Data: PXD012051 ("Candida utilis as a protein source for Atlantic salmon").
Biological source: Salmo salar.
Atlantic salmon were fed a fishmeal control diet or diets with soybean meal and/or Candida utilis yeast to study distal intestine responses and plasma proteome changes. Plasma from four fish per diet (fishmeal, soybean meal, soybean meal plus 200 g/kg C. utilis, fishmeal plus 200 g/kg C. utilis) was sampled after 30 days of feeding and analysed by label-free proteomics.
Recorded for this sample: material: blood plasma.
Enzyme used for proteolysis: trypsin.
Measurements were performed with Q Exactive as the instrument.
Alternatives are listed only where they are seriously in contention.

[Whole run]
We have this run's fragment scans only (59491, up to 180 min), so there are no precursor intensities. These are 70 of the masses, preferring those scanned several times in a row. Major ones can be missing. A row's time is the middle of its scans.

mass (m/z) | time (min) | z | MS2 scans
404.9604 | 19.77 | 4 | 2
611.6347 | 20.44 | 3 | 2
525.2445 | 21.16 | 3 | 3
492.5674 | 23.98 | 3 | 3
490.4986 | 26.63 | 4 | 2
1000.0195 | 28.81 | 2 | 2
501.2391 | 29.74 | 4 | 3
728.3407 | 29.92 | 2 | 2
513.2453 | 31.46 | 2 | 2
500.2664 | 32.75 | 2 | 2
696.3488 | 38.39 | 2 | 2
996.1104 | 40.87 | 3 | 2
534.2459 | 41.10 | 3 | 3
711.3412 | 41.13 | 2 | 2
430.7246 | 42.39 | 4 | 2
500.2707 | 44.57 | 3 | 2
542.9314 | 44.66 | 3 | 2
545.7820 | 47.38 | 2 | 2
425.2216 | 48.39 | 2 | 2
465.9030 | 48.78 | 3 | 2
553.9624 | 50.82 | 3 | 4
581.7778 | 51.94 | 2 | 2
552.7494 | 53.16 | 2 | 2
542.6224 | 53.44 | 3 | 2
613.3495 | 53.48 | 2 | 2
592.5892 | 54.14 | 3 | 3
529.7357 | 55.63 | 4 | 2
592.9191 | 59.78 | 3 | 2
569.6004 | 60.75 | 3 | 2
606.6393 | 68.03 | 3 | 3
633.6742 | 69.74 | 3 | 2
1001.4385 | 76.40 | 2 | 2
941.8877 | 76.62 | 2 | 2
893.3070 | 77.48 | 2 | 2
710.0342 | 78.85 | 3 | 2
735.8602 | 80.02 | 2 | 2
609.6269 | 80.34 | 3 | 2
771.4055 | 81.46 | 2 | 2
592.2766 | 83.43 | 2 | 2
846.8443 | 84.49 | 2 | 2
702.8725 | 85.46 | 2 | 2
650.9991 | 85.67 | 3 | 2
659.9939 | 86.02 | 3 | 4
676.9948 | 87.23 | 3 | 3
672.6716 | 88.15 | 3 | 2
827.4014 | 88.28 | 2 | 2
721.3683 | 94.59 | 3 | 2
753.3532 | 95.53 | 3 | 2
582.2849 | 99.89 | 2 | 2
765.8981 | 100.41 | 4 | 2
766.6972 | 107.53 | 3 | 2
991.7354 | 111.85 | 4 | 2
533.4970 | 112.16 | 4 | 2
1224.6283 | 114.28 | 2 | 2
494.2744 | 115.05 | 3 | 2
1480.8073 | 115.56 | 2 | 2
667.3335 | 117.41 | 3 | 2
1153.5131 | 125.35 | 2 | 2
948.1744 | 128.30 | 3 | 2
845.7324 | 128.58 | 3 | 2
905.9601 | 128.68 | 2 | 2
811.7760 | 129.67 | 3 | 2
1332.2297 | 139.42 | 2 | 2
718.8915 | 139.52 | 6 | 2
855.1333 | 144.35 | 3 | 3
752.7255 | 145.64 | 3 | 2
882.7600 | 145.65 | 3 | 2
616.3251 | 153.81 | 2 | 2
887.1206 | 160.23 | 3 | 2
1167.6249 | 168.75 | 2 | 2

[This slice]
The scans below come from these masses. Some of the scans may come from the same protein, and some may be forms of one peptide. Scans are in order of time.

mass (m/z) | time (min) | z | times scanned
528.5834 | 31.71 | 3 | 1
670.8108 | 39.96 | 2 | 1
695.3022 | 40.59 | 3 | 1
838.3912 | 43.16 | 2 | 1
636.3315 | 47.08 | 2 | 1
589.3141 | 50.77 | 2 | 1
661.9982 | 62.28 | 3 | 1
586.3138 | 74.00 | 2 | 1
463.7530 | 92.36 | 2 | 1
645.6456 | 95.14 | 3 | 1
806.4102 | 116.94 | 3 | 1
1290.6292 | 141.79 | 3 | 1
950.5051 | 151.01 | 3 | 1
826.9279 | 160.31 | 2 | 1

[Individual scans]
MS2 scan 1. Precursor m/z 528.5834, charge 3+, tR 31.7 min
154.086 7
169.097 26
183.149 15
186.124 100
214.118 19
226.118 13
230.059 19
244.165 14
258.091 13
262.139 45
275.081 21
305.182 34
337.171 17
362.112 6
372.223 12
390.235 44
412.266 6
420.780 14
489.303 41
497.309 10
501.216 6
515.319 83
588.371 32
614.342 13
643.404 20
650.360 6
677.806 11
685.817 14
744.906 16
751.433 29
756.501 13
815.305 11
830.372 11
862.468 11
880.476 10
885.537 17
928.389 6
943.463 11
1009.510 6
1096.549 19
Matches:
1. NVC(cam)NSEEYVVKDK: 0.99
Annotation: y2 (262.139) | y3 (390.235) | y4 (489.303) | y5 (588.371) | y6 (751.433) | y7 (880.476) | y8 (1009.510) | y9 (1096.549) | y11^2+ (685.817) | b2 (214.118) | y3-18 (372.223) | y7-18 (862.468) | b7-18 (815.305) | a2 (186.124) | int. C(cam)N (275.081) | int. C(cam)NS (362.112)

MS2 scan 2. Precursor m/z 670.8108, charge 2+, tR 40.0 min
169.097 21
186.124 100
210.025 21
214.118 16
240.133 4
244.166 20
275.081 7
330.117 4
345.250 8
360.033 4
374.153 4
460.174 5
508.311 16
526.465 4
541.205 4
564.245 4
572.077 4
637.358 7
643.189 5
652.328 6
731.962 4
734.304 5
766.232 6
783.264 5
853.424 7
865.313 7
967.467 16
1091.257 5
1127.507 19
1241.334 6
Against scan 1, this peptide measures about 243.12 Da lighter. Shared peaks include that scan's b2. Moved by the same mass, divided by the ion's charge: scan 1's y5 to 345.250 (y3 here), y6 to 508.311 (y4 here), y7 to 637.358 (y5 here), y9 to 853.424 (y7 here), y11^2+ to 564.245 (y9^2+ here).
Matches:
1. NVC(cam)NSEEYVVK: 0.99
Annotation: y3 (345.250) | y4 (508.311) | y5 (637.358) | y7 (853.424) | y8 (967.467) | y9 (1127.507) | y9^2+ (564.245) | b2 (214.118) | b3 (374.153) | a2 (186.124) | int. C(cam)N (275.081)

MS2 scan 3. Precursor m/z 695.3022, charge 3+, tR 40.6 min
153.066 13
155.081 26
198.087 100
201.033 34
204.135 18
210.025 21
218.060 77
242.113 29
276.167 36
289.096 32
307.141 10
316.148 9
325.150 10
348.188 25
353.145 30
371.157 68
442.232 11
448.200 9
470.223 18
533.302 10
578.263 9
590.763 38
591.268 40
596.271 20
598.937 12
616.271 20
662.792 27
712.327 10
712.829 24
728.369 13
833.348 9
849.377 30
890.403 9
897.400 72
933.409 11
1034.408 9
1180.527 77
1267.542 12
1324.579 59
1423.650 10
Matches:
1. M(ox)AERSEEERVNDSSGESR: 0.35
Annotation: y16^2+ (933.409) | y8-18 (833.348) | b2-64 (155.081)

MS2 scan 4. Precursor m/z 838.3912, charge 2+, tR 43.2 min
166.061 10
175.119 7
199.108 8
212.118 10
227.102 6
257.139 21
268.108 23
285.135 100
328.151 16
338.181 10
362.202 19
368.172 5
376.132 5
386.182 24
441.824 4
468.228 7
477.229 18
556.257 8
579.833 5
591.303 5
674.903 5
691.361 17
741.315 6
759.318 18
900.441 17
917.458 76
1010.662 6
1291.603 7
Matches:
1. FHTNC(cam)VPETLDNTK: 0.90
Annotation: y3 (362.202) | y4 (477.229) | y6 (691.361) | y8 (917.458) | b2 (285.135) | b3 (386.182) | b6 (759.318) | y8-17 (900.441) | b3-18 (368.172) | b6-18 (741.315) | a2 (257.139) | int. PE-28 (199.108) | int. PE (227.102) | int. PET (328.151) | int. PETLD (556.257)

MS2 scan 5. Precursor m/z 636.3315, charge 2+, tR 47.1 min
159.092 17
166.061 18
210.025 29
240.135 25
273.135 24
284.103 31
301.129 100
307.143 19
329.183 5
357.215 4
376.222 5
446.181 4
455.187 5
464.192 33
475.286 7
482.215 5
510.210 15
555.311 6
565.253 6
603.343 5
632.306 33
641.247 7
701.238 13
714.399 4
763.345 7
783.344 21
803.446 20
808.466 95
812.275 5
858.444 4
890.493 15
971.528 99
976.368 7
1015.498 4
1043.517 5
Matches:
1. YHYPRPATGPL: 0.90
Annotation: y6 (555.311) | y8 (808.466) | y9 (971.528) | b2 (301.129) | b3 (464.192) | b3-18 (446.181) | a2 (273.135)

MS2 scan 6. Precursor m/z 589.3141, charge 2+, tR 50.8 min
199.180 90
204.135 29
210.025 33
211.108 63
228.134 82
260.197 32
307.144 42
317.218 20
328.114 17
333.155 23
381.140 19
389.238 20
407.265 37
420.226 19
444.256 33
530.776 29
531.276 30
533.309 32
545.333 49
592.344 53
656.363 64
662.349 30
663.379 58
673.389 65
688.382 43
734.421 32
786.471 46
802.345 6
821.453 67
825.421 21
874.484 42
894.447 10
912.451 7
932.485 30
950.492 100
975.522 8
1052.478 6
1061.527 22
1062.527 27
Matches:
1. VQESAAGQFLK: 0.99
Annotation: y2 (260.197) | y3 (407.265) | y5 (592.344) | y6 (663.379) | y7 (734.421) | y8 (821.453) | y9 (950.492) | b2 (228.134) | y9-18 (932.485) | y10-17 (1061.527) | y10-18^2+ (530.776) | b2-17 (211.108) | int. GQF (333.155) | y10-18^2+ 13C (531.276) | y10-17 13C (1062.527)
Another precursor seems to contribute: M(ox)GTSVMLPTAR, charge 2, m/z 590.30; its peaks: y4 (444.256) | y6 (688.382) | y8 (874.484) | y9 (975.522)

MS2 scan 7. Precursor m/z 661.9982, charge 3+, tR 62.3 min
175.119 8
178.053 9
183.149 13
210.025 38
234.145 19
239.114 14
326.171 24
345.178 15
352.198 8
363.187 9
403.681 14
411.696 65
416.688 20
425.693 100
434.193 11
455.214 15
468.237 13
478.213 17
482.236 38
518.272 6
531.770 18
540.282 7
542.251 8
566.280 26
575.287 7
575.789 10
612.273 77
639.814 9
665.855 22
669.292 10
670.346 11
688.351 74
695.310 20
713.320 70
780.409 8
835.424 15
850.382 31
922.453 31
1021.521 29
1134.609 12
Matches:
1. RNPEDTHLVSFPLDESK: 0.99
Annotation: y2 (234.145) | y3 (363.187) | y4 (478.213) | y6 (688.351) | y7 (835.424) | y8 (922.453) | y9 (1021.521) | y10 (1134.609) | b5 (612.273) | b6 (713.320) | b7 (850.382) | b7^2+ (425.693) | b8^2+ (482.236) | b9^2+ (531.770) | b10^2+ (575.287) | y3-18 (345.178) | y6-18 (670.346) | b6-18 (695.310) | b7-18^2+ (416.688) | b10-18^2+ (566.280) | b11-18^2+ (639.814) | int. TH (239.114) | int. PLD (326.171) | int. THL (352.198) | int. PLDE (455.214)

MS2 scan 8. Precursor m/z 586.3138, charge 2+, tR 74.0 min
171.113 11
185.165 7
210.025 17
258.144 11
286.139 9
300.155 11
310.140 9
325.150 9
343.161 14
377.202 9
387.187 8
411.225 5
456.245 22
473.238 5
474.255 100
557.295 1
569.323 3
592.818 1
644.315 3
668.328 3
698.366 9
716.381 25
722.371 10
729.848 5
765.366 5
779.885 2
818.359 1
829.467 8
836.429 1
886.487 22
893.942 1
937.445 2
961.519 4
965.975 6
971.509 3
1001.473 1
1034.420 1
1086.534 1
Matches:
1. GDLGIEIPTEK: 0.99
Annotation: y3 (377.202) | y4 (474.255) | y6 (716.381) | y7 (829.467) | y8 (886.487) | b3 (286.139) | b4 (343.161) | b5 (456.245) | b7 (698.366) | y5-18 (569.323) | b4-18 (325.150) | a3 (258.144) | int. LG (171.113) | int. GIE (300.155)

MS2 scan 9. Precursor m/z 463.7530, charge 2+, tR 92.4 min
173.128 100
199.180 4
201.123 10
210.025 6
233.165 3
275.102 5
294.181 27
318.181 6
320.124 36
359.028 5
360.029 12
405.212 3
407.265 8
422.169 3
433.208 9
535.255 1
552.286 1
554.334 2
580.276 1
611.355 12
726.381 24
Matches:
1. SLDGFLFK: 0.99
Annotation: y2 (294.181) | y3 (407.265) | y4 (554.334) | y5 (611.355) | y6 (726.381) | b2 (201.123) | a2 (173.128) | int. GFL (318.181) | int. DGF (320.124) | int. LDGF (433.208)

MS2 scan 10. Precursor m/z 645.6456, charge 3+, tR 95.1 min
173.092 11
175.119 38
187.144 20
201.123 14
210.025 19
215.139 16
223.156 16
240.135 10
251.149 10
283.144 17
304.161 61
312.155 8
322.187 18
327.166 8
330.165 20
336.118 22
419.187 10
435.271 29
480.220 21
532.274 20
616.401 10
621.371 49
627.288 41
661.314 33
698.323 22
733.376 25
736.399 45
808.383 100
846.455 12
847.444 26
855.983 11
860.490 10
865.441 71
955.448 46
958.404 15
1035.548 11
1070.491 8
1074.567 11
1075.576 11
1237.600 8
Matches:
1. HIDNFASDGIEDSVLFR: 0.99
Annotation: y1 (175.119) | y2 (322.187) | y3 (435.271) | y5 (621.371) | y6 (736.399) | y7 (865.441) | y9 (1035.548) | y11 (1237.600) | b2 (251.149) | b4 (480.220) | b5 (627.288) | b6 (698.323) | b10 (1070.491) | a2 (223.156)
Another precursor seems to contribute: GDYFFELDER, charge 2, m/z 645.78; its peaks: y2 (304.161) | b3 (336.118) | y3 (419.187) | y4 (532.274) | y5 (661.314) | y6 (808.383) | y7 (955.448)

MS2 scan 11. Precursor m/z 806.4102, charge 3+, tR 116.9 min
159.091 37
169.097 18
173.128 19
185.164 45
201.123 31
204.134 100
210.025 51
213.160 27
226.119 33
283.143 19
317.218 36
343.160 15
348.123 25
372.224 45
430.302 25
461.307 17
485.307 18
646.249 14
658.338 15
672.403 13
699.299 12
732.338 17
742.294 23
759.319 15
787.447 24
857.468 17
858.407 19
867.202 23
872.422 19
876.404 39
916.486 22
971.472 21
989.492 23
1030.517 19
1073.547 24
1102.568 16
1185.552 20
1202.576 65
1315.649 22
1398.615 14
Matches:
1. VIGTEFNDLLIGDNEDNQLIGK: 0.99
Annotation: y2 (204.134) | y3 (317.218) | y4 (430.302) | y6 (672.403) | y9 (1030.517) | y12 (1315.649) | b2 (213.160) | b8 (876.404) | b9 (989.492) | b10 (1102.568) | b8-18 (858.407) | a2 (185.164) | int. NDL (343.160)

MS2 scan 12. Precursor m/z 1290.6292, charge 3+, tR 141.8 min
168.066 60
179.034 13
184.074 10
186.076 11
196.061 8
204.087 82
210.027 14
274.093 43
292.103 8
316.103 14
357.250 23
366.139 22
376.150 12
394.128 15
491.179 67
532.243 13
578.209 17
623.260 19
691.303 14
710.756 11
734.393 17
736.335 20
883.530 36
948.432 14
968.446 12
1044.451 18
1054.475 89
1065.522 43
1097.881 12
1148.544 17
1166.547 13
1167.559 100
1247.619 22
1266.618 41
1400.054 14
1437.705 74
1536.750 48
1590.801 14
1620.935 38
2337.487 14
Matches:
1. TDQHFHTVVTVFDSPYDDIIVGNVLGNFLSC(cam)SGGR with an M+3 precursor: 0.90
Annotation: y6 (623.260) | y7 (736.335) | y10 (1054.475) | y11 (1167.559) | y12 (1266.618) | y14 (1437.705) | y15 (1536.750) | b9 (1065.522) | b10 (1166.547) | b8-18 (948.432) | b10-18 (1148.544) | b11-18 (1247.619) | b18-17^2+ (1044.451) | int. PYD (376.150) | int. YDD (394.128) | int. PYDD (491.179)

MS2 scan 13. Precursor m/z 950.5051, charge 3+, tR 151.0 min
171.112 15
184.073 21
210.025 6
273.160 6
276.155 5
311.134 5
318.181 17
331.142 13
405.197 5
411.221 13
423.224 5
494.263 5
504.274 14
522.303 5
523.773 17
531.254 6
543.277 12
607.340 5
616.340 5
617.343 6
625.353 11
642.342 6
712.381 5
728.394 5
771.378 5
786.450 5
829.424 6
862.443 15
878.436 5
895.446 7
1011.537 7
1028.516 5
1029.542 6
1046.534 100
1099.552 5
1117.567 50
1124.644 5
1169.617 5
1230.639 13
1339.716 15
Matches:
1. AVFPAIETLSIC(cam)LGFIAPSGSTIVEEK: 0.90
Annotation: y2 (276.155) | y3 (405.197) | y4 (504.274) | y5 (617.343) | y8 (862.443) | y10 (1046.534) | y10^2+ (523.773) | y11 (1117.567) | y12 (1230.639) | b2 (171.112) | b3 (318.181) | b7 (728.394) | b10 (1029.542) | y10-18 (1028.516) | y11-18 (1099.552) | b10-18 (1011.537) | b11-18 (1124.644) | int. C(cam)LG (331.142) | int. PAIE (411.221) | int. PSGSTI (543.277) | int. PAIETL (625.353)

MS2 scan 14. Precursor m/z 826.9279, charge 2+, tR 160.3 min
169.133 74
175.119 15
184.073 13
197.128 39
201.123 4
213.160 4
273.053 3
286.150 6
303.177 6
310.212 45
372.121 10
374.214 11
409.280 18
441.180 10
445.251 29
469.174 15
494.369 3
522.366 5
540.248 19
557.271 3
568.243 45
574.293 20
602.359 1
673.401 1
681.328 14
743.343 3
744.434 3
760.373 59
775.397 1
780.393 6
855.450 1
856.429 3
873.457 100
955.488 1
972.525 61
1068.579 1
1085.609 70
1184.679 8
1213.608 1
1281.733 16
Matches:
1. C(pyrocam)EVPVLVLWEAAQR: 0.75
Annotation: y1 (175.119) | y2 (303.177) | y3 (374.214) | y4 (445.251) | y5 (574.293) | y6 (760.373) | y7 (873.457) | y8 (972.525) | y9 (1085.609) | y10 (1184.679) | y11 (1281.733) | b2 (273.053) | b3 (372.121) | b4 (469.174) | b5 (568.243) | b6 (681.328) | b7 (780.393) | y2-17 (286.150) | y5-17 (557.271) | y6-17 (743.343) | y7-18 (855.450) | y7-17 (856.429) | y9-17 (1068.579) | a4 (441.180) | a5 (540.248) | int. VP-28 (169.133) | int. VP (197.128) | int. VL (213.160) | int. PVL (310.212) | int. VPVL (409.280) | int. PVLVL (522.366)

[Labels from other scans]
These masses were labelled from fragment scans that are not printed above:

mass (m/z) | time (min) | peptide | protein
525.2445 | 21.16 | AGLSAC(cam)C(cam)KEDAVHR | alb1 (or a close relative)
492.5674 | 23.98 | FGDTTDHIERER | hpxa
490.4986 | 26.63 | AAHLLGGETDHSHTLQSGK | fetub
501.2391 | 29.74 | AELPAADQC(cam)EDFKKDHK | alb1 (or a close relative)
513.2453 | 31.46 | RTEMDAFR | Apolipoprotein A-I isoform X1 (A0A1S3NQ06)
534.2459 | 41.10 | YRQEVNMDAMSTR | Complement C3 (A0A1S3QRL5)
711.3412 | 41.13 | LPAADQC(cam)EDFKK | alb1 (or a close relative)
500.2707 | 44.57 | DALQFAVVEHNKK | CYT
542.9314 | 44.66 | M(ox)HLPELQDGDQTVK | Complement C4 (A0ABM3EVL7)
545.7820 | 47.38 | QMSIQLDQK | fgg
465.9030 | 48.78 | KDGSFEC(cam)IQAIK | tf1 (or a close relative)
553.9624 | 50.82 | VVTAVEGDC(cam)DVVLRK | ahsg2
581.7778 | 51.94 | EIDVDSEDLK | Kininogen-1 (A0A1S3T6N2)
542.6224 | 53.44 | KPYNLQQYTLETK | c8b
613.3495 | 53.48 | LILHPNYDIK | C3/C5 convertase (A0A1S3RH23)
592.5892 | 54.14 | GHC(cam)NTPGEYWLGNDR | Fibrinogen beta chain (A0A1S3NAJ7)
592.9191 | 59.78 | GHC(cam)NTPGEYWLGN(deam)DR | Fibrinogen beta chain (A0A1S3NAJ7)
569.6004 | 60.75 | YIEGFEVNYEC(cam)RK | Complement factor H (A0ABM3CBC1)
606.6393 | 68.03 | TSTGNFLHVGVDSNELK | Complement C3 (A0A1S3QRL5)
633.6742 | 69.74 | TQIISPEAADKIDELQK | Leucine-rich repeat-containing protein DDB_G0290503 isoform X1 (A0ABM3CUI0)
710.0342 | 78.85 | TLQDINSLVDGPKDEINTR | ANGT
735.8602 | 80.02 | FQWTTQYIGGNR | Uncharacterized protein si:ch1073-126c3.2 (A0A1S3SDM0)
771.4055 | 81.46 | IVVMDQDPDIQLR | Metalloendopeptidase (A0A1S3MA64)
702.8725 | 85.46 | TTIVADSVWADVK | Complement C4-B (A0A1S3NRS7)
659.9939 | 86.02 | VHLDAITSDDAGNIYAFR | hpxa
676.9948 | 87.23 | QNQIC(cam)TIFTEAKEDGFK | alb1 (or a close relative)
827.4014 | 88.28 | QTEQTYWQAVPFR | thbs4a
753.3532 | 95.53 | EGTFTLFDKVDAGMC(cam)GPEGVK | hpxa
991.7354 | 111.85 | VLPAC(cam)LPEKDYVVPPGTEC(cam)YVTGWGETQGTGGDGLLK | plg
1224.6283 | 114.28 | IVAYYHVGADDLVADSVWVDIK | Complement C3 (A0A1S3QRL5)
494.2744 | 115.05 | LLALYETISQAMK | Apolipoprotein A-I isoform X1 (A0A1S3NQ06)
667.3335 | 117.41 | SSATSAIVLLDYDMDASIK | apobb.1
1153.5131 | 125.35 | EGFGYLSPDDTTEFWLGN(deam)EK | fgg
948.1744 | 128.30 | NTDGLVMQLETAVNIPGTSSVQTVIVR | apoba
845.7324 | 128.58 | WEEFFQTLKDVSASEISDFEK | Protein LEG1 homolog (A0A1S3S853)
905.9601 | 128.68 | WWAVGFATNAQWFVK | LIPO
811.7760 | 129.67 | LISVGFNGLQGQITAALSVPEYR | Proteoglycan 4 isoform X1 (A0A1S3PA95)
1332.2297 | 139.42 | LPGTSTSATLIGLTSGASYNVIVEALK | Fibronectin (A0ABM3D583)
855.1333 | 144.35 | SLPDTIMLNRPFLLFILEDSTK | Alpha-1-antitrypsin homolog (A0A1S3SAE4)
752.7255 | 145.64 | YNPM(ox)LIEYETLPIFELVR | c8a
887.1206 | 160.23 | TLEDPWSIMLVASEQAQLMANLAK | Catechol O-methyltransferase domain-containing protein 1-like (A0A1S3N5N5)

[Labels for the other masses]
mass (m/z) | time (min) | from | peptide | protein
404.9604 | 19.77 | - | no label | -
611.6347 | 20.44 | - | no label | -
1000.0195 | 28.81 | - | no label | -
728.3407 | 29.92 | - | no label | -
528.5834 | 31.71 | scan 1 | NVC(cam)NSEEYVVKDK | Uncharacterized protein (A0ABM3CXL7)
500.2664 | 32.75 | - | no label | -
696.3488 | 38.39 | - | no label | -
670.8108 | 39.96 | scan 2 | NVC(cam)NSEEYVVK | Uncharacterized protein (A0ABM3CXL7)
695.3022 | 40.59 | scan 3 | M(ox)AERSEEERVNDSSGESR (only a guess) | -
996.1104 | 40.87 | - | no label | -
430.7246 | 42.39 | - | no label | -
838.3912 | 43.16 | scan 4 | FHTNC(cam)VPETLDNTK | Uncharacterized protein (A0ABM3CXL7)
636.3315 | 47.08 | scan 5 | YHYPRPATGPL | Uncharacterized protein (A0ABM3CXL7)
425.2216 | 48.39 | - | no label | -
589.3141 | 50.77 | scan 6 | VQESAAGQFLK | Uncharacterized protein (A0ABM3CXL7)
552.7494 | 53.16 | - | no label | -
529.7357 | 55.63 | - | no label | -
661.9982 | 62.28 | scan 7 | RNPEDTHLVSFPLDESK | Uncharacterized protein (A0ABM3CXL7)
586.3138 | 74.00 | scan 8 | GDLGIEIPTEK | Pyruvate kinase (B5DGU1)
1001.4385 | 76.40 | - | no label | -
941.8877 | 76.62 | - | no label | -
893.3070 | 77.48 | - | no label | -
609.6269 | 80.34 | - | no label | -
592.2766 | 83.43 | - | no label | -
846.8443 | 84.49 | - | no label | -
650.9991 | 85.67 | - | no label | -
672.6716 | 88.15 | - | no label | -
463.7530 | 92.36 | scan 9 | SLDGFLFK | Uncharacterized protein (A0ABM3CXL7)
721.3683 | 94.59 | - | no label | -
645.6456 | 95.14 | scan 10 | HIDNFASDGIEDSVLFR | Uncharacterized protein (A0ABM3CXL7)
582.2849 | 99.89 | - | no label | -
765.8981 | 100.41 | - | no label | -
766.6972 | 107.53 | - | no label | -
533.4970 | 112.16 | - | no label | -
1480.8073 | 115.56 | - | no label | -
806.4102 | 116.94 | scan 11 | VIGTEFNDLLIGDNEDNQLIGK | Uncharacterized protein (A0ABM3CXL7)
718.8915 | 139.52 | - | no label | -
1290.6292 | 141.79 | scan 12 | TDQHFHTVVTVFDSPYDDIIVGNVLGNFLSC(cam)SGGR with an M+3 precursor | Uncharacterized protein (A0ABM3CXL7)
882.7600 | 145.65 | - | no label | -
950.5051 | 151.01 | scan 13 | AVFPAIETLSIC(cam)LGFIAPSGSTIVEEK | Uncharacterized protein (A0ABM3CXL7)
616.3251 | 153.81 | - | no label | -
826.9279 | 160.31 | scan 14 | C(pyrocam)EVPVLVLWEAAQR (uncertain) | Uncharacterized protein (A0ABM3CXL7), if the peptide is right
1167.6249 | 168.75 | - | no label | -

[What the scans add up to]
- Scans 1, 2, 4, 5, 6, 7, 9, 10, 11, 12 and 13: 11 peptides of Uncharacterized protein (LOC106570873, A0ABM3CXL7). These scans cover residues 322-334, 351-367, 480-490, 915-928, 1094-1128, 1375-1382, 1550-1571, 1605-1621, 1881-1907 and 2616-2626 of its 2626 residues. Scan 14 may belong here too.